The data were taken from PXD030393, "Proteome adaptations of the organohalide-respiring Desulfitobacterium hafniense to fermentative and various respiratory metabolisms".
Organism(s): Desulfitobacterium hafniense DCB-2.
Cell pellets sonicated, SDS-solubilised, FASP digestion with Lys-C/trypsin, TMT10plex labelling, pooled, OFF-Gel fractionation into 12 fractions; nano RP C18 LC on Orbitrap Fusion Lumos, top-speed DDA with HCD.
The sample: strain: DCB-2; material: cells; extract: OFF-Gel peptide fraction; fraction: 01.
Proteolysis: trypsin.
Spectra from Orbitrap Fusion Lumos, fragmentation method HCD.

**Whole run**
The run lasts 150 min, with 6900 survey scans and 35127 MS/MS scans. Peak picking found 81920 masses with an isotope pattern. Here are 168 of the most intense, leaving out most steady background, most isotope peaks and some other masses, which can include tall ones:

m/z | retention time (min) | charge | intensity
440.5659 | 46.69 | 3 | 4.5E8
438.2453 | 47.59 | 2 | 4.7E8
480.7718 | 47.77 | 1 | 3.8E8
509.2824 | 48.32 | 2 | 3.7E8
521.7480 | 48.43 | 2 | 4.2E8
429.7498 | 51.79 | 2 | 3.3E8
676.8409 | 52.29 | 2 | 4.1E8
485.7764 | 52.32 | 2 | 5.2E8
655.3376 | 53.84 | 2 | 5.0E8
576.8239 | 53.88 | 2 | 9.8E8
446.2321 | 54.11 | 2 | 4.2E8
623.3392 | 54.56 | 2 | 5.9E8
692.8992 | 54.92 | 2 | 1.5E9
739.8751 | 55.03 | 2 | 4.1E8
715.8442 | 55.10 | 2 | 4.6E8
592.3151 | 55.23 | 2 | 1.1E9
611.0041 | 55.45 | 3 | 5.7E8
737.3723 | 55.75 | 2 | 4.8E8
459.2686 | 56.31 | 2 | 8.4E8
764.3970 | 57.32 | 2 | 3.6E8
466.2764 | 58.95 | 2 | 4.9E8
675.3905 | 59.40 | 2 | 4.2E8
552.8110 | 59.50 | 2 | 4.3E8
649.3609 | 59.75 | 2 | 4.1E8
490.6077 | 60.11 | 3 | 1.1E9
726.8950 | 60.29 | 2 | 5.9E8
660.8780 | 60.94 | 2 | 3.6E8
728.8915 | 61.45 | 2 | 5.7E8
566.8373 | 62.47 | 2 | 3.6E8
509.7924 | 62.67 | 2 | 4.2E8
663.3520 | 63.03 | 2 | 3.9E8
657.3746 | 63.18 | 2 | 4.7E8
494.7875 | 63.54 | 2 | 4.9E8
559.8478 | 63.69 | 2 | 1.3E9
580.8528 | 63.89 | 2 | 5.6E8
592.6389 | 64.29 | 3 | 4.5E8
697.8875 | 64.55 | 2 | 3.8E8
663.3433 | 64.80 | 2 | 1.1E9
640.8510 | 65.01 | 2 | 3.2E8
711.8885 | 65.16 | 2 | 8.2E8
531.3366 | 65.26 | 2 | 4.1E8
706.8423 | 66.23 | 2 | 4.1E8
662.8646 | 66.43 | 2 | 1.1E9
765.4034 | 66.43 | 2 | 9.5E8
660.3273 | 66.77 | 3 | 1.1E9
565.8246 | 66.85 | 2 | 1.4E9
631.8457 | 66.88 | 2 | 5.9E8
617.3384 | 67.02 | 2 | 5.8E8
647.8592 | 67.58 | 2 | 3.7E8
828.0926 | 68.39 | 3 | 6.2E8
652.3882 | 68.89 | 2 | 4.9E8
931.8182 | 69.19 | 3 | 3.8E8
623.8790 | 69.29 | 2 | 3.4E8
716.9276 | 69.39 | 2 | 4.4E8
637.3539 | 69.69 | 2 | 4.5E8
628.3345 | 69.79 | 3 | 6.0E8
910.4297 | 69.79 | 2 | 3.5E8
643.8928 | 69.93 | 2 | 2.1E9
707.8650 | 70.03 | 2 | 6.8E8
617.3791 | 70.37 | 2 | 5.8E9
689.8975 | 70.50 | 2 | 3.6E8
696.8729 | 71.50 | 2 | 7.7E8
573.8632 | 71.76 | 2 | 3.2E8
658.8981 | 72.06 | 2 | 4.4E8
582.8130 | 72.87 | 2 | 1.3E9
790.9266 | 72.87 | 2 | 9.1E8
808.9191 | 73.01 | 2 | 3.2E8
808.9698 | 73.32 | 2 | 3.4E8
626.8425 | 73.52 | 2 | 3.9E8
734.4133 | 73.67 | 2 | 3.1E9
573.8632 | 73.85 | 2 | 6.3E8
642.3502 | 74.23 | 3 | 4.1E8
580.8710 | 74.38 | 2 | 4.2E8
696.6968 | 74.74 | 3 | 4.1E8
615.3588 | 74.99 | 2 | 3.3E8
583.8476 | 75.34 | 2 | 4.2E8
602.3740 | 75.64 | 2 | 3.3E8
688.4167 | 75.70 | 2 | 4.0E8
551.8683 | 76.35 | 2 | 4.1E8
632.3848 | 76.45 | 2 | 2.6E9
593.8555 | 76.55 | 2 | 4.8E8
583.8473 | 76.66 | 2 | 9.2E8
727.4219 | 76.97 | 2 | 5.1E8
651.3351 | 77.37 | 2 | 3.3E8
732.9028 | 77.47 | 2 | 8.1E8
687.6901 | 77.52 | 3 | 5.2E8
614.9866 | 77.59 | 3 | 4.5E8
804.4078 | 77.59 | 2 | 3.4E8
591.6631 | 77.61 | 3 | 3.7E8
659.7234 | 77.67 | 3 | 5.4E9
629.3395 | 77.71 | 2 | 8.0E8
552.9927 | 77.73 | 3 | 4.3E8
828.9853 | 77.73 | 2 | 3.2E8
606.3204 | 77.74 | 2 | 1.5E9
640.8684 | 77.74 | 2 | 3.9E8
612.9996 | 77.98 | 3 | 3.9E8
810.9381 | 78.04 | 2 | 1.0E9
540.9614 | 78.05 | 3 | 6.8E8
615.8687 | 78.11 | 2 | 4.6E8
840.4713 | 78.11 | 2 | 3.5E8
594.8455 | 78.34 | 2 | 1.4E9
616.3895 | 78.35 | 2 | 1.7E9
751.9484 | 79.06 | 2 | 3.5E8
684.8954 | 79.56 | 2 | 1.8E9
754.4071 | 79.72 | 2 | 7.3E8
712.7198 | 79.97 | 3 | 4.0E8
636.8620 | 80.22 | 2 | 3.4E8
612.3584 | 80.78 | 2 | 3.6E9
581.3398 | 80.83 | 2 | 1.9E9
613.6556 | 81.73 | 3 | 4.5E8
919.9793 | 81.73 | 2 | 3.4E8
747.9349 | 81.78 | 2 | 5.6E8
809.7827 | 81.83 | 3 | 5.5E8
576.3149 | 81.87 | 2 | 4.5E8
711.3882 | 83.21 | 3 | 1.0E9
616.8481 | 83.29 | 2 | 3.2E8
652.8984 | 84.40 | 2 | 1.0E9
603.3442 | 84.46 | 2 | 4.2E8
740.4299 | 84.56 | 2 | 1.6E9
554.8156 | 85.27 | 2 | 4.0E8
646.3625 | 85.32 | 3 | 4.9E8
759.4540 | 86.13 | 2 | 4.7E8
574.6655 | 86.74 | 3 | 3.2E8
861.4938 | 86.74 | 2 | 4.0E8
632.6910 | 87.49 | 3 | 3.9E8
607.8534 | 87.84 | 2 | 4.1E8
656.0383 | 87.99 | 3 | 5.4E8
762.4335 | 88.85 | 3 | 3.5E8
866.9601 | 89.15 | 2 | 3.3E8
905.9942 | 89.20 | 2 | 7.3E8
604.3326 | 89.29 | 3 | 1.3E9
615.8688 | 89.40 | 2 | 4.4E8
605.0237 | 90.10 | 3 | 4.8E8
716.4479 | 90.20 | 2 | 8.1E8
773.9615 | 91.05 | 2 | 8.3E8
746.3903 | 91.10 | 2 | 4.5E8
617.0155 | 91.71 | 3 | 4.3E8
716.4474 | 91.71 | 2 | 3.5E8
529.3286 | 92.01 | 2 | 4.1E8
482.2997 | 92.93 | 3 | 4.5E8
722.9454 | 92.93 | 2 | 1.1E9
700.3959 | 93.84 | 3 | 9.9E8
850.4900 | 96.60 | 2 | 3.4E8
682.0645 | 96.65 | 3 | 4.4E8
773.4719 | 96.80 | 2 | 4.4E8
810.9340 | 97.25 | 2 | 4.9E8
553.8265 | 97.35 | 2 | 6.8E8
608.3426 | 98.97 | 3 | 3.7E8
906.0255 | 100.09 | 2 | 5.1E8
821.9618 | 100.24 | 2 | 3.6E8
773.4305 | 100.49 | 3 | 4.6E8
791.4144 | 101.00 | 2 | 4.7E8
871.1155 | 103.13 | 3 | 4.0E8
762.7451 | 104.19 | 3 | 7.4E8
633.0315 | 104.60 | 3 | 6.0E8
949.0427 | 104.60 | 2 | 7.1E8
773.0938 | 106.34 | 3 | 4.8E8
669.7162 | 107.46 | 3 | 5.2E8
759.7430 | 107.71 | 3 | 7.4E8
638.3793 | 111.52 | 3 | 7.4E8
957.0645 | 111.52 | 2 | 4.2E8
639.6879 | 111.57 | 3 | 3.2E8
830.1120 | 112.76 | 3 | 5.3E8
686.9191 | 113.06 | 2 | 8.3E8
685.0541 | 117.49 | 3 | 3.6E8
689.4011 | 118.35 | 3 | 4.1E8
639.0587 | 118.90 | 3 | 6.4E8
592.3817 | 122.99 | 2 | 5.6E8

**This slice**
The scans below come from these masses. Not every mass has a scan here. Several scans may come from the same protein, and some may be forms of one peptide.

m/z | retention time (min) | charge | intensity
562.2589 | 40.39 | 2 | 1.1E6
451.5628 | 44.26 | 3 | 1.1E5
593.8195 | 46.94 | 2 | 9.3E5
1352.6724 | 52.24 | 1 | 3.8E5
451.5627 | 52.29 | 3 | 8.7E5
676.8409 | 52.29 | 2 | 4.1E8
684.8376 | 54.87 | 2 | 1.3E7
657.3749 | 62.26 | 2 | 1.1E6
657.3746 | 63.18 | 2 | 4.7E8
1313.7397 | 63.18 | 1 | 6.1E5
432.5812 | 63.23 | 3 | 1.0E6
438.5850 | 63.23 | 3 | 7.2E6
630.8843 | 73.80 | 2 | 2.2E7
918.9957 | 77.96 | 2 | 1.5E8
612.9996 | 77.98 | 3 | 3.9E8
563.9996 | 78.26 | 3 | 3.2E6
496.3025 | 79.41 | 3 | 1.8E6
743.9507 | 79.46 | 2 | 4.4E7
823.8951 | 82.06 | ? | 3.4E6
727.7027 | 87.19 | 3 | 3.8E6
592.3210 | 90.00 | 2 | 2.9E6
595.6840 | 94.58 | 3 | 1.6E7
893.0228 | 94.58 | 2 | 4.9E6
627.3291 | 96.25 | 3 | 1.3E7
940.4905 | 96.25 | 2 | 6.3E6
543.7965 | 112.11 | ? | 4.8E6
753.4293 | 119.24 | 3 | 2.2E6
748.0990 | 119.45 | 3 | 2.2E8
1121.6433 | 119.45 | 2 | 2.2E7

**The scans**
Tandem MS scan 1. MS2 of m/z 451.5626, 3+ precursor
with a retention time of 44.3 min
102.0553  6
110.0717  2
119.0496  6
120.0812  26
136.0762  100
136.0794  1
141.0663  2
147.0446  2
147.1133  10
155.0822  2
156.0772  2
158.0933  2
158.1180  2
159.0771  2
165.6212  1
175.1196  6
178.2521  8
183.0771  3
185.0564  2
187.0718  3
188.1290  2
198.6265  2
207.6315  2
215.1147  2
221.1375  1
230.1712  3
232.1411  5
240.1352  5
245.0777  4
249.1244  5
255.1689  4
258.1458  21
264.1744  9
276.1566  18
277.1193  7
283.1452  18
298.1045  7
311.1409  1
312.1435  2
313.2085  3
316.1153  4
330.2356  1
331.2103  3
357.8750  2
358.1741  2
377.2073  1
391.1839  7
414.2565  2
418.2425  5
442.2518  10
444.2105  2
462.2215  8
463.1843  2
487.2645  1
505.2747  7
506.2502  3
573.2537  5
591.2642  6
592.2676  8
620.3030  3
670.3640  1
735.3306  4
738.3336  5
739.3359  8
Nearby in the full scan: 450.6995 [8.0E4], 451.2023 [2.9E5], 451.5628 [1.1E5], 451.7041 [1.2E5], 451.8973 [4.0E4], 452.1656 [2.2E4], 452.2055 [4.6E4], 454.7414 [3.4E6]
Likeliest peptide: (tmt)-M(ox)EIDNSSVGR 90%
Source protein: Succinate--CoA ligase (ADP-forming) (Dhaf_3089, B8G051)
Matched peaks: 175.1196 = y1 | 232.1411 = y2 | 331.2103 = y3 | 418.2425 = y4 | 505.2747 = y5 | 377.2073 = b1 | 506.2502 = b2 | 158.0933 = y1-NH3 | 215.1147 = y2-NH3 | 487.2645 = y5-H2O | 442.2518 = b2-CH4SO | 670.3640 = b4-CH4SO | 102.0553 = imm(E) | 230.1712 = intact tag

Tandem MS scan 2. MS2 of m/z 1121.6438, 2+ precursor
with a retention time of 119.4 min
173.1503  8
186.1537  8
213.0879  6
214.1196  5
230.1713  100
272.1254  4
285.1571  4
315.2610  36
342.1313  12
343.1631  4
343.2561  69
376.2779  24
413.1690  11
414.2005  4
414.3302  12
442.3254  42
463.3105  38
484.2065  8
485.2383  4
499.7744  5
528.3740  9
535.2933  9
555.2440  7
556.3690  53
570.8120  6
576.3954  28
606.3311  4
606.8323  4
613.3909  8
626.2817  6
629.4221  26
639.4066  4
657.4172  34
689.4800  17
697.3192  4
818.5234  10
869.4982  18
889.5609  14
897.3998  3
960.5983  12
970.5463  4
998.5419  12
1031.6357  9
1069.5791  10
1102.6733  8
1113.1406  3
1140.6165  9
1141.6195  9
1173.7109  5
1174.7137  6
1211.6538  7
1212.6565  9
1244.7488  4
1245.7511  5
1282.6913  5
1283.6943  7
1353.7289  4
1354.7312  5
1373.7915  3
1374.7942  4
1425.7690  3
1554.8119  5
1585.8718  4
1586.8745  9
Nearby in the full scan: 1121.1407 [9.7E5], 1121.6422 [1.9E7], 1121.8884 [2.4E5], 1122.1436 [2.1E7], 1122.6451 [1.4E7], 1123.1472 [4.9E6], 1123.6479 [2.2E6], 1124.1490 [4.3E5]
Likeliest peptide: (tmt)-LVNTPDEAAAAAAEILSK(tmt) 99%
Source protein: Succinate--CoA ligase (ADP-forming) (Dhaf_3089, B8G051)
Matched peaks: 376.2779 = y1 | 463.3105 = y2 | 576.3954 = y3 | 689.4800 = y4 | 818.5234 = y5 | 889.5609 = y6 | 960.5983 = y7 | 1031.6357 = y8 | 1102.6733 = y9 | 1173.7109 = y10 | 1244.7488 = y11 | 1373.7915 = y12 | 1585.8718 = y14 | 343.2561 = b1 | 442.3254 = b2 | 556.3690 = b3 | 657.4172 = b4 | 869.4982 = b6 | 998.5419 = b7 | 1069.5791 = b8 | 1140.6165 = b9 | 1211.6538 = b10 | 1282.6913 = b11 | 1353.7289 = b12 | 639.4066 = b4-H2O | 315.2610 = a1 | 414.3302 = a2 | 528.3740 = a3 | 629.4221 = a4 | 970.5463 = a7 | 1113.1406 = parent-NH3++ | 213.0879 = int. PD | 214.1196 = int. VN | 272.1254 = int. EAA | 285.1571 = int. AAAA | 342.1313 = int. PDE | 343.1631 = int. EAAA | 413.1690 = int. PDEA | 484.2065 = int. PDEAA | 555.2440 = int. PDEAAA | 230.1713 = intact tag | 1141.6195 = b9 M+1 | 1174.7137 = y10 M+1 | 1212.6565 = b10 M+1 | 1245.7511 = y11 M+1 | 1283.6943 = b11 M+1 | 1354.7312 = b12 M+1 | 1374.7942 = y12 M+1

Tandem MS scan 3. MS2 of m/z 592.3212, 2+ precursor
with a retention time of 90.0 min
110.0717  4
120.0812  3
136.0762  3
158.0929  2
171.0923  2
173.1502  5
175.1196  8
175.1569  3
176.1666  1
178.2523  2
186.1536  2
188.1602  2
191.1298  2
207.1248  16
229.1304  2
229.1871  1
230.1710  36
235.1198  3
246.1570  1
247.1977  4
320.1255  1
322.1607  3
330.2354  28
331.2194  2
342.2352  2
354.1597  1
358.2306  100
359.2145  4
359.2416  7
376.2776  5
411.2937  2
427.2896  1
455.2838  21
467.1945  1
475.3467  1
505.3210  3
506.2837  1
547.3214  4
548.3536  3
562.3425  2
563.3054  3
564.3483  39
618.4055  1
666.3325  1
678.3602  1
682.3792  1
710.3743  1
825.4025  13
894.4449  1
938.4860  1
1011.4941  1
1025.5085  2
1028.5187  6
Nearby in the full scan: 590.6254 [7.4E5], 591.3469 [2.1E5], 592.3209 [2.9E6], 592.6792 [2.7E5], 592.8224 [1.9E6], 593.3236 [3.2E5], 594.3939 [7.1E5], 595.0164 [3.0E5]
Likeliest peptide: (tmt)-EFGFDIAR 90%
Source protein: Succinate--CoA ligase (ADP-forming) (Dhaf_3089, B8G051)
Matched peaks: 175.1196 = y1 | 246.1570 = y2 | 359.2416 = y3 | 678.3602 = y6 | 359.2145 = b1 | 506.2837 = b2 | 563.3054 = b3 | 710.3743 = b4 | 825.4025 = b5 | 938.4860 = b6 | 158.0929 = y1-NH3 | 229.1304 = y2-NH3 | 331.2194 = a1 | 682.3792 = a4 | 120.0812 = imm(F) | 230.1710 = intact tag

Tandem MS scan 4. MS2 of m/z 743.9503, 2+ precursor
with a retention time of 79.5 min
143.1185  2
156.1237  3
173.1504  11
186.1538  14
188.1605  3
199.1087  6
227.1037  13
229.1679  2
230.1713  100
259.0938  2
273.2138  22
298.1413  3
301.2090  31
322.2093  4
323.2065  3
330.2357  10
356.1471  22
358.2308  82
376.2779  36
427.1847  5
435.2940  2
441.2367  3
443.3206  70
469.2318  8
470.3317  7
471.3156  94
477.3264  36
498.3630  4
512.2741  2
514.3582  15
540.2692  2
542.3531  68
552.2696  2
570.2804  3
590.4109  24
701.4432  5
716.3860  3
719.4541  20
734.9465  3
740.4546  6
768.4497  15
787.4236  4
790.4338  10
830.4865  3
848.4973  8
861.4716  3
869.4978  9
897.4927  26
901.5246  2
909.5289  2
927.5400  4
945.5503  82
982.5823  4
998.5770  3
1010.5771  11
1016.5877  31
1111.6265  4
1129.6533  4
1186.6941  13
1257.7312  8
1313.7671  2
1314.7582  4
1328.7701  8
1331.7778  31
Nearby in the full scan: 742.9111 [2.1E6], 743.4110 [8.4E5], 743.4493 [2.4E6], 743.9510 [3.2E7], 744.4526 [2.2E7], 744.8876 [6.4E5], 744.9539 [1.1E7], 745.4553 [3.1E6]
Likeliest peptide: (tmt)-AGIAPEELTK(tmt) 99%
Source protein: Succinate--CoA ligase (ADP-forming) (Dhaf_3089, B8G051)
Matched peaks: 376.2779 = y1 | 477.3264 = y2 | 590.4109 = y3 | 719.4541 = y4 | 848.4973 = y5 | 945.5503 = y6 | 1016.5877 = y7 | 1186.6941 = y9 | 301.2090 = b1 | 358.2308 = b2 | 471.3156 = b3 | 542.3531 = b4 | 768.4497 = b6 | 897.4927 = b7 | 1010.5771 = b8 | 1111.6265 = b9 | 701.4432 = y4-H2O | 830.4865 = y5-H2O | 927.5400 = y6-H2O | 998.5770 = y7-H2O | 273.2138 = a1 | 330.2357 = a2 | 443.3206 = a3 | 514.3582 = a4 | 740.4546 = a6 | 869.4978 = a7 | 982.5823 = a8 | 734.9465 = parent-H2O++ | 199.1087 = int. PE-CO | 227.1037 = int. PE | 259.0938 = int. EE | 298.1413 = int. APE | 356.1471 = int. PEE | 427.1847 = int. APEE | 469.2318 = int. PEEL | 570.2804 = int. PEELT | 230.1713 = intact tag

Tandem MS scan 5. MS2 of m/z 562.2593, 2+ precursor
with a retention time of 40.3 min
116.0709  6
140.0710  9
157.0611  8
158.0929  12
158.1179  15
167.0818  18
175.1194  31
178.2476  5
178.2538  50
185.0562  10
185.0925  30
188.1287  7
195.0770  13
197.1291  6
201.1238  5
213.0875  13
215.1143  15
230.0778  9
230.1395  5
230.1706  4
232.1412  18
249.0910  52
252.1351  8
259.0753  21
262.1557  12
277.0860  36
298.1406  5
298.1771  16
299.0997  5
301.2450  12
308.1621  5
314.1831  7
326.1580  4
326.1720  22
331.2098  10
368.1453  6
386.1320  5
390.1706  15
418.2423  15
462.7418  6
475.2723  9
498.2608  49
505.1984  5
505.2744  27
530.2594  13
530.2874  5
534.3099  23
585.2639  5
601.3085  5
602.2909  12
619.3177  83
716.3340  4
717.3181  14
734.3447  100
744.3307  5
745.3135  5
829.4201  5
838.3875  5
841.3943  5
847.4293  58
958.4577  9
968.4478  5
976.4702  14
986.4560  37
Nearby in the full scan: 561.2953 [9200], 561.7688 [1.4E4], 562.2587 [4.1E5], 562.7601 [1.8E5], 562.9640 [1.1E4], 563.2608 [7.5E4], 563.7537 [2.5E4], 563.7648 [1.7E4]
Against scan 1, this peptide measures about 229.16 Da lighter. Recurring here: scan 1's y1, y2, y3, y4 and y5. Shifted by that mass: scan 1's b2 to 277.0860.
Likeliest peptide: M(ox)EIDNSSVGR 99%
Source protein: Succinate--CoA ligase (ADP-forming) (Dhaf_3089, B8G051)
Matched peaks: 175.1194 = y1 | 232.1412 = y2 | 331.2098 = y3 | 418.2423 = y4 | 505.2744 = y5 | 619.3177 = y6 | 734.3447 = y7 | 847.4293 = y8 | 976.4702 = y9 | 277.0860 = b2 | 390.1706 = b3 | 505.1984 = b4 | 158.0929 = y1-NH3 | 215.1143 = y2-NH3 | 314.1831 = y3-NH3 | 601.3085 = y6-H2O | 602.2909 = y6-NH3 | 716.3340 = y7-H2O | 717.3181 = y7-NH3 | 829.4201 = y8-H2O | 958.4577 = y9-H2O | 213.0875 = b2-CH4SO | 259.0753 = b2-H2O | 326.1720 = b3-CH4SO | 249.0910 = a2 | 530.2594 = parent-CH4SO++ | 230.0778 = int. DN

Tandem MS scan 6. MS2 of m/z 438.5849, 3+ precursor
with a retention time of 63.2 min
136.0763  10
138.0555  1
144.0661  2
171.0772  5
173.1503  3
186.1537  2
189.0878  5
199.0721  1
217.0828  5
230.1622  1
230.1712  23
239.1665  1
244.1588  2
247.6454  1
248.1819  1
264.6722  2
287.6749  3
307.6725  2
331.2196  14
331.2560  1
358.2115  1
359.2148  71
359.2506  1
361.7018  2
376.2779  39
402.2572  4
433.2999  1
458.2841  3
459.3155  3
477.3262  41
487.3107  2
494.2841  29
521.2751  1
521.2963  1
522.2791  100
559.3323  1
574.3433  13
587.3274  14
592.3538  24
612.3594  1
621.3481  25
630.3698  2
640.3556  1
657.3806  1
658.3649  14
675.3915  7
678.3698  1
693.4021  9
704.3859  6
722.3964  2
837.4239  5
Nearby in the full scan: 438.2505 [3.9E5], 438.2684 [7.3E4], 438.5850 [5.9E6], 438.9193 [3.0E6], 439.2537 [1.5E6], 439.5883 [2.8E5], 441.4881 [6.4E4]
Likeliest peptide: (tmt)-EYVTDTK(tmt) 99%
Source protein: Succinate--CoA ligase (ADP-forming) (Dhaf_3089, B8G051)
Matched peaks: 376.2779 = y1 | 477.3262 = y2 | 239.1665 = y2++ | 592.3538 = y3 | 693.4021 = y4 | 359.2148 = b1 | 522.2791 = b2 | 621.3481 = b3 | 722.3964 = b4 | 837.4239 = b5 | 359.2506 = y1-NH3 | 459.3155 = y2-H2O | 230.1622 = y2-H2O++ | 574.3433 = y3-H2O | 287.6749 = y3-H2O++ | 675.3915 = y4-H2O | 704.3859 = b4-H2O | 331.2196 = a1 | 494.2841 = a2 | 189.0878 = int. TD-CO | 199.0721 = int. TD-H2O | 217.0828 = int. TD | 136.0763 = imm(Y) | 230.1712 = intact tag

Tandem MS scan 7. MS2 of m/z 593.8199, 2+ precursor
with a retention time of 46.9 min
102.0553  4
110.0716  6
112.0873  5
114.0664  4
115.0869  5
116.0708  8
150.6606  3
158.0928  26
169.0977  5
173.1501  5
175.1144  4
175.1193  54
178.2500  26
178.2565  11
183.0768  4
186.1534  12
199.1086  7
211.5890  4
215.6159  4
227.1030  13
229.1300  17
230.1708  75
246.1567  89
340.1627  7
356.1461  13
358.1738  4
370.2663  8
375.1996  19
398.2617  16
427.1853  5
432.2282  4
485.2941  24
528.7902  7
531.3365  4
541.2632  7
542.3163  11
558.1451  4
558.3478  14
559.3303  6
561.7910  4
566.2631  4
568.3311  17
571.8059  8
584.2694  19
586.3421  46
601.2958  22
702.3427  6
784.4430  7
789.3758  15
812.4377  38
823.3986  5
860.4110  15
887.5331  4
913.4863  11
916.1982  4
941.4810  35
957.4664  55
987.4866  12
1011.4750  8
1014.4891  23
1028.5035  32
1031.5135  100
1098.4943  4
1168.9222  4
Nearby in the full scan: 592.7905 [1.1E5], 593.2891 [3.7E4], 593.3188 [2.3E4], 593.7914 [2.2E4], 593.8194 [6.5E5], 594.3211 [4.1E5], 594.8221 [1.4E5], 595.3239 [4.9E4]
Likeliest peptide: (tmt)-PASTPEEAR 99%
Source protein: Succinate--CoA ligase (ADP-forming) (Dhaf_3089, B8G051)
Matched peaks: 175.1193 = y1 | 246.1567 = y2 | 375.1996 = y3 | 601.2958 = y5 | 702.3427 = y6 | 789.3758 = y7 | 860.4110 = y8 | 398.2617 = b2 | 485.2941 = b3 | 586.3421 = b4 | 812.4377 = b6 | 941.4810 = b7 | 158.0928 = y1-NH3 | 229.1300 = y2-NH3 | 358.1738 = y3-NH3 | 584.2694 = y5-NH3 | 568.3311 = b4-H2O | 370.2663 = a2 | 558.3478 = a4 | 784.4430 = a6 | 913.4863 = a7 | 199.1086 = int. TP | 227.1030 = int. PE | 356.1461 = int. PEE | 427.1853 = int. PEEA | 102.0553 = imm(E) | 112.0873 = imm(R-NH3) | 230.1708 = intact tag

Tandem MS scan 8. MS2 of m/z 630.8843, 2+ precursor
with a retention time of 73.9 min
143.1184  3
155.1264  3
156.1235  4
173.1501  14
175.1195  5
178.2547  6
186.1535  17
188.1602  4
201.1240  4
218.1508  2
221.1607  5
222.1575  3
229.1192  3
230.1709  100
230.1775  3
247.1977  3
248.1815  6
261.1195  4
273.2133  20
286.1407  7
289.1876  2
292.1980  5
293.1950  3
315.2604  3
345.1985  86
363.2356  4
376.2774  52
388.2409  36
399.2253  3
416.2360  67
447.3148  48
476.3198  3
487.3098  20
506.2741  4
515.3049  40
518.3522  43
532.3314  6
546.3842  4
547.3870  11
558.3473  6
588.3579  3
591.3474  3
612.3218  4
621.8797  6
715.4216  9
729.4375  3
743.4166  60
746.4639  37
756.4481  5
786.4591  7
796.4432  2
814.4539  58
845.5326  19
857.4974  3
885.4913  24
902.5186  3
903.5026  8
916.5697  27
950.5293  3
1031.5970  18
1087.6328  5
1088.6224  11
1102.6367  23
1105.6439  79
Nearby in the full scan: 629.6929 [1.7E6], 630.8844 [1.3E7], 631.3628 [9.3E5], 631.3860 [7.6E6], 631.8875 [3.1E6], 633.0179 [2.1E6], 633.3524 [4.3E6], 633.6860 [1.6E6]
Likeliest peptide: (tmt)-DAVDLAAK(tmt) 99%
Source protein: Succinate--CoA ligase (ADP-forming) (Dhaf_3089, B8G051)
Matched peaks: 376.2774 = y1 | 447.3148 = y2 | 518.3522 = y3 | 746.4639 = y5 | 845.5326 = y6 | 916.5697 = y7 | 345.1985 = b1 | 416.2360 = b2 | 515.3049 = b3 | 743.4166 = b5 | 814.4539 = b6 | 885.4913 = b7 | 729.4375 = y5-NH3 | 612.3218 = b4-H2O | 796.4432 = b6-H2O | 388.2409 = a2 | 487.3098 = a3 | 715.4216 = a5 | 786.4591 = a6 | 857.4974 = a7 | 621.8797 = parent-H2O++ | 201.1240 = int. DL-CO | 229.1192 = int. DL | 286.1407 = int. AVD | 399.2253 = int. AVDL | 230.1709 = intact tag

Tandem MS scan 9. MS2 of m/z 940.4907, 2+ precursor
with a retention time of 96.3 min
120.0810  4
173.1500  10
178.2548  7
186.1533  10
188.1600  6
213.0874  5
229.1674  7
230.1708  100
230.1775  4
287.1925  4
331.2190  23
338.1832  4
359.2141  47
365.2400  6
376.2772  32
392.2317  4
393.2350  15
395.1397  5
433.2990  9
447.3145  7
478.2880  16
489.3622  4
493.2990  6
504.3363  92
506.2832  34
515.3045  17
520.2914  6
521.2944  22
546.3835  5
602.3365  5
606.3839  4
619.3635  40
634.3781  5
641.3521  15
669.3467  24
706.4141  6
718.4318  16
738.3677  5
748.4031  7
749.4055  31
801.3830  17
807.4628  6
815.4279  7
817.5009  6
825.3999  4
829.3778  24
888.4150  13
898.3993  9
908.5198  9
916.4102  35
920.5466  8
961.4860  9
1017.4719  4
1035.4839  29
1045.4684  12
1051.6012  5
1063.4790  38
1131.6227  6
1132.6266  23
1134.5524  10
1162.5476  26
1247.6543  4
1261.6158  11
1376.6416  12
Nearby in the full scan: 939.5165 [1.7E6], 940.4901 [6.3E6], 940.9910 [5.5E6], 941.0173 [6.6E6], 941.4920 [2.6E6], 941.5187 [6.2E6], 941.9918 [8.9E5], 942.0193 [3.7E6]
Likeliest peptide: (tmt)-EFYC(cam)SFVVN(deam)GAK(tmt) 99%
Source protein: Succinate--CoA ligase (ADP-forming) (Dhaf_3089, B8G051)
Matched peaks: 376.2772 = y1 | 447.3145 = y2 | 504.3363 = y3 | 619.3635 = y4 | 718.4318 = y5 | 817.5009 = y6 | 1051.6012 = y8 | 359.2141 = b1 | 506.2832 = b2 | 669.3467 = b3 | 829.3778 = b4 | 916.4102 = b5 | 1063.4790 = b6 | 1162.5476 = b7 | 1261.6158 = b8 | 1376.6416 = b9 | 602.3365 = y4-NH3 | 898.3993 = b5-H2O | 1045.4684 = b6-H2O | 331.2190 = a1 | 478.2880 = a2 | 641.3521 = a3 | 801.3830 = a4 | 888.4150 = a5 | 1035.4839 = a6 | 1134.5524 = a7 | 395.1397 = int. C(cam)SF | 120.0810 = imm(F) | 230.1708 = intact tag

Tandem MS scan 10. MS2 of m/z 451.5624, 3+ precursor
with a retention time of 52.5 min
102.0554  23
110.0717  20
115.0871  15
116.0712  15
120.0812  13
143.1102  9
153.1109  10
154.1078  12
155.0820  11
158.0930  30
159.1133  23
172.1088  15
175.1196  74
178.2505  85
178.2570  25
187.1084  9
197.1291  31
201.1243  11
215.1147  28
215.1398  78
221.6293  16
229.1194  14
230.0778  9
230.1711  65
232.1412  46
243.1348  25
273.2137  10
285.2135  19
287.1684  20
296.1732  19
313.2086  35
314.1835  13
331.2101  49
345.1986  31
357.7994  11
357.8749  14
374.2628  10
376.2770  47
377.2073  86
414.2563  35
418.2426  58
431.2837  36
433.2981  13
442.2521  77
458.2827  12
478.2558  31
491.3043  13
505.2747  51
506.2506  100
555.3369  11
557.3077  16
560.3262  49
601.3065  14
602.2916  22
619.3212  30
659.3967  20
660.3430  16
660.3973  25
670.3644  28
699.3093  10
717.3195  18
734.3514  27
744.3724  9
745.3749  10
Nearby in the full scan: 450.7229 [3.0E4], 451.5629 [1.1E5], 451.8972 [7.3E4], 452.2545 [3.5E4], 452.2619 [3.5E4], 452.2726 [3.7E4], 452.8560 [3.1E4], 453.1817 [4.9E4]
Same precursor as scan 1, but 8 min later. The peaks in common include that scan's b1, b2, y1, y2, y3, y4 and y5.
Likeliest peptide: (tmt)-M(ox)EIDNSSVGR 99%
Source protein: Succinate--CoA ligase (ADP-forming) (Dhaf_3089, B8G051)
Matched peaks: 175.1196 = y1 | 232.1412 = y2 | 331.2101 = y3 | 418.2426 = y4 | 505.2747 = y5 | 377.2073 = b1 | 506.2506 = b2 | 158.0930 = y1-NH3 | 215.1147 = y2-NH3 | 314.1835 = y3-NH3 | 601.3065 = y6-H2O | 602.2916 = y6-NH3 | 717.3195 = y7-NH3 | 442.2521 = b2-CH4SO | 555.3369 = b3-CH4SO | 670.3644 = b4-CH4SO | 478.2558 = a2 | 102.0554 = imm(E) | 230.1711 = intact tag

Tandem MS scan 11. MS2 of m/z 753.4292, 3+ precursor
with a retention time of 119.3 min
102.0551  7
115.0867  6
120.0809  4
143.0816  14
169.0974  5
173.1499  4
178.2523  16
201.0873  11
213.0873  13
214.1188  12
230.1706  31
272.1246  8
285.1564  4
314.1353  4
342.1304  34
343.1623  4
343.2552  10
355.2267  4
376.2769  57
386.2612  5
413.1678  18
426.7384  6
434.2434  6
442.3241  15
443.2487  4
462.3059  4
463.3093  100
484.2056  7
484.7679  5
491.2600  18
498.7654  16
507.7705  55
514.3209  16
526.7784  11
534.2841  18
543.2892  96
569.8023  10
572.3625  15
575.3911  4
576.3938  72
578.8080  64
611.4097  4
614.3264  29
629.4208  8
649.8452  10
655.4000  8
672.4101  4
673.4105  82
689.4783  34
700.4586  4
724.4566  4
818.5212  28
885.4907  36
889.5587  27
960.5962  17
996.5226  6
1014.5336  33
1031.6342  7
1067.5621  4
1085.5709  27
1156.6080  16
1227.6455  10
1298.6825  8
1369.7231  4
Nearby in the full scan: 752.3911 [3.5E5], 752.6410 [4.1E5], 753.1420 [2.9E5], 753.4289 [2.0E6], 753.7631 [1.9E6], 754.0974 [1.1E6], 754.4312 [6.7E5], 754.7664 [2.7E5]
Likeliest peptide: no reliable match

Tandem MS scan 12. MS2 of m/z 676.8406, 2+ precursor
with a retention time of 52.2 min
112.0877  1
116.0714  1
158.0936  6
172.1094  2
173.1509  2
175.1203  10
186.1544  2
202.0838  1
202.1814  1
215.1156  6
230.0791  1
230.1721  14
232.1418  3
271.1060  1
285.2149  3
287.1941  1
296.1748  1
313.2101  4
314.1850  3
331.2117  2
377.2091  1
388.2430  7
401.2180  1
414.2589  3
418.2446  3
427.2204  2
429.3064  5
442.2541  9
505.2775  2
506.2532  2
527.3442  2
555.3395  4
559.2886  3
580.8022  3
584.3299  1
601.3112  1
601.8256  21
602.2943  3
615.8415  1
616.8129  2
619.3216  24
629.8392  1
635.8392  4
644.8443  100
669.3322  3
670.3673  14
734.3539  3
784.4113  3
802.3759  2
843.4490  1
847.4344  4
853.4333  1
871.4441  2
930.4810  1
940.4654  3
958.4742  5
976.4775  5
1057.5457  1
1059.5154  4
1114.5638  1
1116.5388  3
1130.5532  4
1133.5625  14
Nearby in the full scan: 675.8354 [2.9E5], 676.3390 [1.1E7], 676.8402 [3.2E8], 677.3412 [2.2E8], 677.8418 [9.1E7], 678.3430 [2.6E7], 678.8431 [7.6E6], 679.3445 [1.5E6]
The same neutral mass as scan 1, in a different charge state, but 8 min later. The peaks in common include scan 1's b1, b2, y1, y2, y3, y4 and y5.
Likeliest peptide: (tmt)-M(ox)EIDNSSVGR 99%
Source protein: Succinate--CoA ligase (ADP-forming) (Dhaf_3089, B8G051)
Matched peaks: 175.1203 = y1 | 232.1418 = y2 | 331.2117 = y3 | 418.2446 = y4 | 505.2775 = y5 | 619.3216 = y6 | 847.4344 = y8 | 976.4775 = y9 | 377.2091 = b1 | 506.2532 = b2 | 158.0936 = y1-NH3 | 215.1156 = y2-NH3 | 314.1850 = y3-NH3 | 401.2180 = y4-NH3 | 601.3112 = y6-H2O | 602.2943 = y6-NH3 | 958.4742 = y9-H2O | 442.2541 = b2-CH4SO | 555.3395 = b3-CH4SO | 670.3673 = b4-CH4SO | 784.4113 = b5-CH4SO | 871.4441 = b6-CH4SO | 1057.5457 = b8-CH4SO | 1114.5638 = b9-CH4SO | 644.8443 = parent-CH4SO++ | 112.0877 = imm(R-NH3) | 230.1721 = intact tag

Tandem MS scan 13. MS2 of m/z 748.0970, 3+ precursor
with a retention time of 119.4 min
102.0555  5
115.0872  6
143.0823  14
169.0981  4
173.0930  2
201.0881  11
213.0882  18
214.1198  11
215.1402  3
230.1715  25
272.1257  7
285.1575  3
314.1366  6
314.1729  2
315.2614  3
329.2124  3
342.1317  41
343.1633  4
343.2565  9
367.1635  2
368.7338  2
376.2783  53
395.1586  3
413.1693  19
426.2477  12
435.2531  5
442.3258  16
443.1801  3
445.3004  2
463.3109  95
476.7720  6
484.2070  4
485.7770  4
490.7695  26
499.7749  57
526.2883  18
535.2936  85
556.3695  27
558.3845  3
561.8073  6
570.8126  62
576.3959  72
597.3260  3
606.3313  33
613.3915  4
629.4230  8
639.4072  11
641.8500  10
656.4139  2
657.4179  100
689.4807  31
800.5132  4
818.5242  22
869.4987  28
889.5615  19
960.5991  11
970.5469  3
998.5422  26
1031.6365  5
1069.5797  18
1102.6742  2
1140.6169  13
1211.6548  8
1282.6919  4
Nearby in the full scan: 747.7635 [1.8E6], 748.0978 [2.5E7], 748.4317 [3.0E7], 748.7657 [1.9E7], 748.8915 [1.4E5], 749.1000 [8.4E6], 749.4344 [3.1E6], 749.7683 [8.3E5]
Same neutral mass as scan 2, at another charge and at about the same time. Shared peaks include scan 2's y2, y3, y4, y5, y6, y7, y8 and y9.
Likeliest peptide: (tmt)-LVNTPDEAAAAAAEILSK(tmt) 99%
Source protein: Succinate--CoA ligase (ADP-forming) (Dhaf_3089, B8G051)
Matched peaks: 376.2783 = y1 | 463.3109 = y2 | 576.3959 = y3 | 689.4807 = y4 | 818.5242 = y5 | 889.5615 = y6 | 960.5991 = y7 | 1031.6365 = y8 | 1102.6742 = y9 | 343.2565 = b1 | 442.3258 = b2 | 556.3695 = b3 | 657.4179 = b4 | 869.4987 = b6 | 998.5422 = b7 | 1069.5797 = b8 | 1140.6169 = b9 | 1211.6548 = b10 | 1282.6919 = b11 | 445.3004 = y2-H2O | 558.3845 = y3-H2O | 800.5132 = y5-H2O | 639.4072 = b4-H2O | 315.2614 = a1 | 629.4230 = a4 | 970.5469 = a7 | 115.0872 = int. AA-CO | 143.0823 = int. AA | 173.0930 = int. EA-CO | 201.0881 = int. EA | 213.0882 = int. PD | 214.1198 = int. VN | 272.1257 = int. EAA | 285.1575 = int. AAAA | 314.1366 = int. TPD | 314.1729 = int. AEI | 342.1317 = int. PDE | 343.1633 = int. EAAA | 413.1693 = int. PDEA | 443.1801 = int. TPDE | 484.2070 = int. PDEAA | 102.0555 = imm(E) | 230.1715 = intact tag

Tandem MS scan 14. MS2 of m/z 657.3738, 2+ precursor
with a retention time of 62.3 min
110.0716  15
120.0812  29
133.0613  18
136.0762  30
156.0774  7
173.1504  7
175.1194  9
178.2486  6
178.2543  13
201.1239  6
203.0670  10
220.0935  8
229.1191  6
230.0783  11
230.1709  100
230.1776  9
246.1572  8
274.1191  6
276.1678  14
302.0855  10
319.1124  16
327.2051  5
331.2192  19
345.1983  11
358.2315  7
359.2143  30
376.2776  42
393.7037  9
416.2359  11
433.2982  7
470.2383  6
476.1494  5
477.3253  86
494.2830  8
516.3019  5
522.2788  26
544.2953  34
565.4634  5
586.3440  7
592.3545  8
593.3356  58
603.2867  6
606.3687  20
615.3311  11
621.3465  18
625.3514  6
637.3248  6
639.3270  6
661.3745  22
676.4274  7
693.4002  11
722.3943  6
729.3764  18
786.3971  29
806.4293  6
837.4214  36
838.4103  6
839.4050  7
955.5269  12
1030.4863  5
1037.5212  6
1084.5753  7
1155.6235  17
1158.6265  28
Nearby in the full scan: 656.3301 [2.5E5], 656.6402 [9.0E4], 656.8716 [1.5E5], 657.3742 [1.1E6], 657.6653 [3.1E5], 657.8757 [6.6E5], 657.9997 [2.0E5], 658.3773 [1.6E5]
Same neutral mass as scan 6, in a different charge state. Recurring here: that scan's b2, b3, b4, b5, y1, y2, y3 and y4.
Likeliest peptide: (tmt)-EYVTDTK(tmt) 99%
Source protein: Succinate--CoA ligase (ADP-forming) (Dhaf_3089, B8G051)
Matched peaks: 376.2776 = y1 | 477.3253 = y2 | 592.3545 = y3 | 693.4002 = y4 | 955.5269 = y6 | 359.2143 = b1 | 522.2788 = b2 | 621.3465 = b3 | 722.3943 = b4 | 837.4214 = b5 | 331.2192 = a1 | 494.2830 = a2 | 136.0762 = imm(Y) | 230.1709 = intact tag

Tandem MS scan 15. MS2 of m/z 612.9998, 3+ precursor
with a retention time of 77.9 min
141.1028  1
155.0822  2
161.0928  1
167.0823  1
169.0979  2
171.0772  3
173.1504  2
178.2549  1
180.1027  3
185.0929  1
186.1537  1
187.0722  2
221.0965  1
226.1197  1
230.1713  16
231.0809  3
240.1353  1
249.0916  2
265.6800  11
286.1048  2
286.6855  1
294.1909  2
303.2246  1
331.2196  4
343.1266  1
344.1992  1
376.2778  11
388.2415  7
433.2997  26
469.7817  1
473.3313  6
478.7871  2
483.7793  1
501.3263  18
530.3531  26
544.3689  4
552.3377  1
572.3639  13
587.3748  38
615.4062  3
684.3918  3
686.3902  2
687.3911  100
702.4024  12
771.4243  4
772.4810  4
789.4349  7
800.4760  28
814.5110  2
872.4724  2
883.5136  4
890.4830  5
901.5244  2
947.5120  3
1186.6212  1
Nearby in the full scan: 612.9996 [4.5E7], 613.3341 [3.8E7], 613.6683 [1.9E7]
Likeliest peptide: (tmt)-TGLADLM(ox)TSDGPGK(tmt) 99%
Source protein: Succinate--CoA ligase (ADP-forming) (Dhaf_3089, B8G051)
Matched peaks: 376.2778 = y1 | 433.2997 = y2 | 530.3531 = y3 | 265.6800 = y3++ | 587.3748 = y4 | 294.1909 = y4++ | 702.4024 = y5 | 789.4349 = y6 | 890.4830 = y7 | 331.2196 = b1 | 388.2415 = b2 | 501.3263 = b3 | 572.3639 = b4 | 687.3911 = b5 | 800.4760 = b6 | 947.5120 = b7 | 684.3918 = y5-H2O | 771.4243 = y6-H2O | 872.4724 = y7-H2O | 883.5136 = b7-CH4SO | 1186.6212 = b10-CH4SO | 303.2246 = a1 | 473.3313 = a3 | 544.3689 = a4 | 772.4810 = a6 | 155.0822 = int. GP | 187.0722 = int. AD | 221.0965 = int. M(ox)T-CO | 231.0809 = int. M(ox)T-H2O | 249.0916 = int. M(ox)T | 230.1713 = intact tag

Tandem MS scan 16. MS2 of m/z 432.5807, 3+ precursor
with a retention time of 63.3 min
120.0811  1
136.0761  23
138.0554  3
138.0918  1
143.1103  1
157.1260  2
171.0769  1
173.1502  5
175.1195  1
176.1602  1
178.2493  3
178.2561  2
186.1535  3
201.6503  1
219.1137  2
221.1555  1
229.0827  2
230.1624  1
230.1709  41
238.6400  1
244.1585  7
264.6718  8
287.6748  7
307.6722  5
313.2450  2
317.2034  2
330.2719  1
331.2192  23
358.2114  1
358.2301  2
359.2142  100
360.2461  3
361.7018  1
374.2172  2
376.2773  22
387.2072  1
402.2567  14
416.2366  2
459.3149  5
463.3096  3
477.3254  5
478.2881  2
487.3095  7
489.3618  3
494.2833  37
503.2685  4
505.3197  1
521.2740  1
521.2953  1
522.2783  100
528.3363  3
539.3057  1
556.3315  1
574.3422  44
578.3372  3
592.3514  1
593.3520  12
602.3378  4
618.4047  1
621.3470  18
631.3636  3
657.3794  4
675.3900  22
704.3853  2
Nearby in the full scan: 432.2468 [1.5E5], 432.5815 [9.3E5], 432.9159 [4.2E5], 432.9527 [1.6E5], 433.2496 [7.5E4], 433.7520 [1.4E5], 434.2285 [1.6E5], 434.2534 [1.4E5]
Relative to scan 6, the neutral mass is about 18.01 Da lighter. Recurring here: that scan's b1, b2, b3, y1 and y2. Shifted by that mass: that scan's y3 to 574.3422, y4 to 675.3900.
Likeliest peptide: (tmt)-EYVTD(-h2o)TK(tmt) 80% / (tmt)-EYVTDT(-h2o)K(tmt) 10%
Source protein: Succinate--CoA ligase (ADP-forming) (Dhaf_3089, B8G051)
Matched peaks, assuming the first: 376.2773 = y1 | 477.3254 = y2 | 574.3422 = y3 | 287.6748 = y3++ | 675.3900 = y4 | 359.2142 = b1 | 522.2783 = b2 | 621.3470 = b3 | 459.3149 = y2-H2O | 230.1624 = y2-H2O++ | 556.3315 = y3-H2O | 657.3794 = y4-H2O | 704.3853 = b4-H2O | 331.2192 = a1 | 494.2833 = a2 | 593.3520 = a3 | 136.0761 = imm(Y) | 230.1709 = intact tag

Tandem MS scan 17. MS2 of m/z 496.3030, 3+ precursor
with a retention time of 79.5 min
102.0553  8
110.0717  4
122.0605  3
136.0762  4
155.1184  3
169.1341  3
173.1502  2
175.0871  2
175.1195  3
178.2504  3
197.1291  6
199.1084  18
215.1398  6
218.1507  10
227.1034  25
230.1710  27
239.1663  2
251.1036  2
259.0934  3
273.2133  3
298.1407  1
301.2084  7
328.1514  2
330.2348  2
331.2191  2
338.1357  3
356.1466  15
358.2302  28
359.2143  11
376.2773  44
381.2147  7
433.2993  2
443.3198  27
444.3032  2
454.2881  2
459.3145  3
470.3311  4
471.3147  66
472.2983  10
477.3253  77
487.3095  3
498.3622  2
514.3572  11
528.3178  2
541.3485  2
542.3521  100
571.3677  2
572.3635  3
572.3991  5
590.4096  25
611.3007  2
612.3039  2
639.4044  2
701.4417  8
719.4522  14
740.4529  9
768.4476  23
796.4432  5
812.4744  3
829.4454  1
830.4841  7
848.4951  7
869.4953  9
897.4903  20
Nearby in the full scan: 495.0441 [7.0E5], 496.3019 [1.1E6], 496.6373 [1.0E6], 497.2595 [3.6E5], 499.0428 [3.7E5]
Same neutral mass as scan 4, in a different charge state and at about the same time. Shared peaks include scan 4's b4, b6, b7, y1, y2, y3, y4 and y5.
Likeliest peptide: (tmt)-AGIAPEELTK(tmt) 99%
Source protein: Succinate--CoA ligase (ADP-forming) (Dhaf_3089, B8G051)
Matched peaks: 376.2773 = y1 | 477.3253 = y2 | 239.1663 = y2++ | 590.4096 = y3 | 719.4522 = y4 | 848.4951 = y5 | 301.2084 = b1 | 358.2302 = b2 | 471.3147 = b3 | 542.3521 = b4 | 639.4044 = b5 | 768.4476 = b6 | 897.4903 = b7 | 459.3145 = y2-H2O | 572.3991 = y3-H2O | 701.4417 = y4-H2O | 830.4841 = y5-H2O | 273.2133 = a1 | 330.2348 = a2 | 443.3198 = a3 | 514.3572 = a4 | 740.4529 = a6 | 869.4953 = a7 | 197.1291 = int. LT-H2O | 199.1084 = int. PE-CO | 215.1398 = int. LT | 227.1034 = int. PE | 259.0934 = int. EE | 298.1407 = int. APE | 338.1357 = int. PEE-H2O | 356.1466 = int. PEE | 102.0553 = imm(E) | 230.1710 = intact tag

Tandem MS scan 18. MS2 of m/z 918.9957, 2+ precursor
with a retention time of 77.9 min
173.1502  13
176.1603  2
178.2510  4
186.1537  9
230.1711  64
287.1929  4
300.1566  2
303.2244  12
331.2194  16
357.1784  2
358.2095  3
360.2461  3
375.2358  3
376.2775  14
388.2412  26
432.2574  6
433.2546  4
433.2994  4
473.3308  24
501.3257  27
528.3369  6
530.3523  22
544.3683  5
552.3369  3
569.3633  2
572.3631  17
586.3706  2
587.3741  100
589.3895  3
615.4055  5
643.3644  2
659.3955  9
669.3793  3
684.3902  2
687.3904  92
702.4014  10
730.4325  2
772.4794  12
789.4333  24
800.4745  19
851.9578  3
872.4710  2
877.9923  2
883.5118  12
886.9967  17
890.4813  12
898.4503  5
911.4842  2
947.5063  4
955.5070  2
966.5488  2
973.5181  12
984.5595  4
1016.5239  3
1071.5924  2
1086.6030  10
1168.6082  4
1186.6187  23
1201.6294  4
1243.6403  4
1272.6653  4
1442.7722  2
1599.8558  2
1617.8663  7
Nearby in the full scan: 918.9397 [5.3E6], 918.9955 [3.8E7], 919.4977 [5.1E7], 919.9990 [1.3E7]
Same neutral mass as scan 15, in a different charge state and at about the same time. Shared peaks include that scan's b7, y1, y2, y3, y4, y5, y6 and y7.
Likeliest peptide: (tmt)-TGLADLM(ox)TSDGPGK(tmt) 99%
Source protein: Succinate--CoA ligase (ADP-forming) (Dhaf_3089, B8G051)
Matched peaks: 376.2775 = y1 | 433.2994 = y2 | 530.3523 = y3 | 587.3741 = y4 | 702.4014 = y5 | 789.4333 = y6 | 890.4813 = y7 | 331.2194 = b1 | 388.2412 = b2 | 501.3257 = b3 | 572.3631 = b4 | 687.3904 = b5 | 800.4745 = b6 | 947.5063 = b7 | 569.3633 = y4-H2O | 684.3902 = y5-H2O | 872.4710 = y7-H2O | 973.5181 = y8-CH4SO | 1086.6030 = y9-CH4SO | 1201.6294 = y10-CH4SO | 1272.6653 = y11-CH4SO | 1442.7722 = y13-CH4SO | 669.3793 = b5-H2O | 883.5118 = b7-CH4SO | 984.5595 = b8-CH4SO | 1071.5924 = b9-CH4SO | 1186.6187 = b10-CH4SO | 1243.6403 = b11-CH4SO | 303.2244 = a1 | 360.2461 = a2 | 473.3308 = a3 | 544.3683 = a4 | 659.3955 = a5 | 772.4794 = a6 | 886.9967 = parent-CH4SO++ | 300.1566 = int. LAD | 357.1784 = int. GLAD | 230.1711 = intact tag

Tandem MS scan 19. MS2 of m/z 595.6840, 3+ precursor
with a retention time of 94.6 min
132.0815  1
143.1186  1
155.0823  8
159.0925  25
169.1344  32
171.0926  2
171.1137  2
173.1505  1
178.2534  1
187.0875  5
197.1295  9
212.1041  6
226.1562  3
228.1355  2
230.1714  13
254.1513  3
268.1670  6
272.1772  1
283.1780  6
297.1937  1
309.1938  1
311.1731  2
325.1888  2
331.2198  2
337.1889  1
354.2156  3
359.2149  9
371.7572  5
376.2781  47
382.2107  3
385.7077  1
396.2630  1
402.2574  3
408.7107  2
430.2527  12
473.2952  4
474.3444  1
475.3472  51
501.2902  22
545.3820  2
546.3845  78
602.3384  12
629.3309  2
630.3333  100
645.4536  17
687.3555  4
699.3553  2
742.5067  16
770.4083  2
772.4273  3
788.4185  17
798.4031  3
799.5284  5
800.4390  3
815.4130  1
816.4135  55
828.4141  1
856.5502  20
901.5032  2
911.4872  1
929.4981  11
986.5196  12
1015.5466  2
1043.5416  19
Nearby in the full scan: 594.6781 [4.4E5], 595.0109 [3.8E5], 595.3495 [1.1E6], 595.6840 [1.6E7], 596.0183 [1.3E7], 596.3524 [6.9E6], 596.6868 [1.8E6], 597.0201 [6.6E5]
Likeliest peptide: (tmt)-EAAEWIGGPVAVK(tmt) 99%
Source protein: Succinate--CoA ligase (ADP-forming) (Dhaf_3089, B8G051)
Matched peaks: 376.2781 = y1 | 475.3472 = y2 | 546.3845 = y3 | 645.4536 = y4 | 742.5067 = y5 | 371.7572 = y5++ | 799.5284 = y6 | 856.5502 = y7 | 359.2149 = b1 | 430.2527 = b2 | 501.2902 = b3 | 630.3333 = b4 | 816.4135 = b5 | 929.4981 = b6 | 986.5196 = b7 | 1043.5416 = b8 | 798.4031 = b5-H2O | 911.4872 = b6-H2O | 331.2198 = a1 | 402.2574 = a2 | 473.2952 = a3 | 602.3384 = a4 | 788.4185 = a5 | 901.5032 = a6 | 1015.5466 = a8 | 143.1186 = int. IG-CO | 155.0823 = int. GP | 169.1344 = int. PV-CO | 171.1137 = int. IG | 197.1295 = int. PV | 212.1041 = int. GGP | 228.1355 = int. IGG | 254.1513 = int. GPV | 268.1670 = int. PVA | 311.1731 = int. GGPV | 325.1888 = int. IGGP | 159.0925 = imm(W) | 230.1714 = intact tag

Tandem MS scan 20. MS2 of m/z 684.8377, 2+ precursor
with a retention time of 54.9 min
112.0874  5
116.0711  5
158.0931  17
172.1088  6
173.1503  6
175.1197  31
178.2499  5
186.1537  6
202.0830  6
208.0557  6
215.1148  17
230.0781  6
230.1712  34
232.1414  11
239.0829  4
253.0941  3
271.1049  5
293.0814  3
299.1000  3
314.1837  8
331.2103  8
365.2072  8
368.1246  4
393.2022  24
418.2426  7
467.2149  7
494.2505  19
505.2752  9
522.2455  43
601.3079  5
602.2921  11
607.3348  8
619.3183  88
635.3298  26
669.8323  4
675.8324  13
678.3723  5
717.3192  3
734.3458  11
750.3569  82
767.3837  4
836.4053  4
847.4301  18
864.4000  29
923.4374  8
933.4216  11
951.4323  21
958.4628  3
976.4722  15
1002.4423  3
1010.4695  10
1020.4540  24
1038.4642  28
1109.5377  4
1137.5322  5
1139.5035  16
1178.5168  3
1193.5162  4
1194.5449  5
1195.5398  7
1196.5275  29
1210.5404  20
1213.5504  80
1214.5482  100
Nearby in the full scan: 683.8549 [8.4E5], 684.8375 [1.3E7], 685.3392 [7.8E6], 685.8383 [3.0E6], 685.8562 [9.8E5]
Compared with scan 12, the neutral mass is about 15.99 Da heavier. Recurring here: that scan's y1, y2, y3, y4, y5, y6, y8 and y9. Shifted by that mass: that scan's b1 to 393.2022, b2 to 522.2455.
Likeliest peptide: (tmt)-M(diox)EIDNSSVGR 90%
Source protein: Succinate--CoA ligase (ADP-forming) (Dhaf_3089, B8G051)
Matched peaks: 175.1197 = y1 | 232.1414 = y2 | 331.2103 = y3 | 418.2426 = y4 | 505.2752 = y5 | 619.3183 = y6 | 734.3458 = y7 | 847.4301 = y8 | 976.4722 = y9 | 393.2022 = b1 | 522.2455 = b2 | 635.3298 = b3 | 750.3569 = b4 | 864.4000 = b5 | 951.4323 = b6 | 1038.4642 = b7 | 1137.5322 = b8 | 1194.5449 = b9 | 158.0931 = y1-NH3 | 215.1148 = y2-NH3 | 314.1837 = y3-NH3 | 601.3079 = y6-H2O | 602.2921 = y6-NH3 | 717.3192 = y7-NH3 | 958.4628 = y9-H2O | 933.4216 = b6-H2O | 1020.4540 = b7-H2O | 365.2072 = a1 | 494.2505 = a2 | 607.3348 = a3 | 836.4053 = a5 | 923.4374 = a6 | 1010.4695 = a7 | 1109.5377 = a8 | 675.8324 = parent-H2O++ | 202.0830 = int. NS | 230.0781 = int. DN | 112.0874 = imm(R-NH3) | 230.1712 = intact tag

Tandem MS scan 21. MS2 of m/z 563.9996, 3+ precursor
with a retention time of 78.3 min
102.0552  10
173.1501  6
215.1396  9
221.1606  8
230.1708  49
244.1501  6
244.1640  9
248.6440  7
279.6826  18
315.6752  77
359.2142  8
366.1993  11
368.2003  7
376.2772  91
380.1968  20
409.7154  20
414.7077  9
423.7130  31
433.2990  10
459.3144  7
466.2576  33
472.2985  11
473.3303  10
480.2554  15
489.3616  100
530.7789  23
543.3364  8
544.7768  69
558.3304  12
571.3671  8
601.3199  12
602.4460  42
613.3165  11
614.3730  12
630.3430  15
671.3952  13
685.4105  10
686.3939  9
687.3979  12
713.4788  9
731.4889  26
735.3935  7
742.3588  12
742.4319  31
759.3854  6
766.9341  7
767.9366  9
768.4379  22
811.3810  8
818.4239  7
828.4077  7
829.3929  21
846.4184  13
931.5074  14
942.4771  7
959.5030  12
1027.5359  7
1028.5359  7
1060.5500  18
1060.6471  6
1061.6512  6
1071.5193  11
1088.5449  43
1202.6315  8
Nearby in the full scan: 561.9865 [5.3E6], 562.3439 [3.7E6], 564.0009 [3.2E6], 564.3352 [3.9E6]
Likeliest peptide: (tmt)-REDESLEILK(tmt) 99%
Source protein: Succinate--CoA ligase (ADP-forming) (Dhaf_3089, B8G051)
Matched peaks: 376.2772 = y1 | 489.3616 = y2 | 602.4460 = y3 | 731.4889 = y4 | 1060.6471 = y7 | 630.3430 = b3 | 315.6752 = b3++ | 759.3854 = b4 | 380.1968 = b4++ | 846.4184 = b5 | 423.7130 = b5++ | 959.5030 = b6 | 480.2554 = b6++ | 1088.5449 = b7 | 544.7768 = b7++ | 601.3199 = b8++ | 713.4788 = y4-H2O | 613.3165 = b3-NH3 | 742.3588 = b4-NH3 | 828.4077 = b5-H2O | 829.3929 = b5-NH3 | 414.7077 = b5-H2O++ | 942.4771 = b6-NH3 | 1071.5193 = b7-NH3 | 818.4239 = a5 | 931.5074 = a6 | 1060.5500 = a7 | 102.0552 = imm(E) | 230.1708 = intact tag | 1061.6512 = y7 M+1

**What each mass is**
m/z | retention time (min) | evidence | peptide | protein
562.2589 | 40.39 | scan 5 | M(ox)EIDNSSVGR | Succinate--CoA ligase (ADP-forming) (B8G051)
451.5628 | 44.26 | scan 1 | (tmt)-M(ox)EIDNSSVGR | Succinate--CoA ligase (ADP-forming) (B8G051)
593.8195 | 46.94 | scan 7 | (tmt)-PASTPEEAR | Succinate--CoA ligase (ADP-forming) (B8G051)
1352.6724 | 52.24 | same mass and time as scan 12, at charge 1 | (tmt)-M(ox)EIDNSSVGR | Succinate--CoA ligase (ADP-forming) (B8G051)
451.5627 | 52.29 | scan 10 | (tmt)-M(ox)EIDNSSVGR | Succinate--CoA ligase (ADP-forming) (B8G051)
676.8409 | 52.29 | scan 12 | (tmt)-M(ox)EIDNSSVGR | Succinate--CoA ligase (ADP-forming) (B8G051)
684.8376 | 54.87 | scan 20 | (tmt)-M(diox)EIDNSSVGR | Succinate--CoA ligase (ADP-forming) (B8G051)
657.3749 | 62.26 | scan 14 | (tmt)-EYVTDTK(tmt) | Succinate--CoA ligase (ADP-forming) (B8G051)
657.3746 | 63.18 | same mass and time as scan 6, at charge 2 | (tmt)-EYVTDTK(tmt) | Succinate--CoA ligase (ADP-forming) (B8G051)
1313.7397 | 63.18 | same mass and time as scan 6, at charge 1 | (tmt)-EYVTDTK(tmt) | Succinate--CoA ligase (ADP-forming) (B8G051)
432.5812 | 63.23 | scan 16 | (tmt)-EYVTD(-h2o)TK(tmt) (site uncertain) | Succinate--CoA ligase (ADP-forming) (B8G051)
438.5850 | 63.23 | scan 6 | (tmt)-EYVTDTK(tmt) | Succinate--CoA ligase (ADP-forming) (B8G051)
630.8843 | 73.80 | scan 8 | (tmt)-DAVDLAAK(tmt) | Succinate--CoA ligase (ADP-forming) (B8G051)
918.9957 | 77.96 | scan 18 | (tmt)-TGLADLM(ox)TSDGPGK(tmt) | Succinate--CoA ligase (ADP-forming) (B8G051)
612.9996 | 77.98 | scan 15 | (tmt)-TGLADLM(ox)TSDGPGK(tmt) | Succinate--CoA ligase (ADP-forming) (B8G051)
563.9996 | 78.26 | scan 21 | (tmt)-REDESLEILK(tmt) | Succinate--CoA ligase (ADP-forming) (B8G051)
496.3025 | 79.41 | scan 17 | (tmt)-AGIAPEELTK(tmt) | Succinate--CoA ligase (ADP-forming) (B8G051)
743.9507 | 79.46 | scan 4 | (tmt)-AGIAPEELTK(tmt) | Succinate--CoA ligase (ADP-forming) (B8G051)
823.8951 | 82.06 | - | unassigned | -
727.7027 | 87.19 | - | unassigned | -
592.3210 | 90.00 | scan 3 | (tmt)-EFGFDIAR | Succinate--CoA ligase (ADP-forming) (B8G051)
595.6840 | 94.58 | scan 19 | (tmt)-EAAEWIGGPVAVK(tmt) | Succinate--CoA ligase (ADP-forming) (B8G051)
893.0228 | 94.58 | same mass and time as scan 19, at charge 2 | (tmt)-EAAEWIGGPVAVK(tmt) | Succinate--CoA ligase (ADP-forming) (B8G051)
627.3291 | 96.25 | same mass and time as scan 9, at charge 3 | (tmt)-EFYC(cam)SFVVN(deam)GAK(tmt) | Succinate--CoA ligase (ADP-forming) (B8G051)
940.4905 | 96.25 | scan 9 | (tmt)-EFYC(cam)SFVVN(deam)GAK(tmt) | Succinate--CoA ligase (ADP-forming) (B8G051)
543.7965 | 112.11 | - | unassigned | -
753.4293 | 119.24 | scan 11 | unassigned | -
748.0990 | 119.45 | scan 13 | (tmt)-LVNTPDEAAAAAAEILSK(tmt) | Succinate--CoA ligase (ADP-forming) (B8G051)
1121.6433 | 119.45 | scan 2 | (tmt)-LVNTPDEAAAAAAEILSK(tmt) | Succinate--CoA ligase (ADP-forming) (B8G051)

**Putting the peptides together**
- Scans 1, 2, 3, 4, 5, 6, 7, 8, 9, 10, 12, 13, 14, 15, 16, 17, 18, 19, 20 and 21: 11 peptides of Succinate--CoA ligase (ADP-forming) (Dhaf_3089, B8G051). These scans cover residues 25-46, 62-79, 100-111, 151-168, 208-217, 220-227, 366-389 and 397-403 of its 425 residues.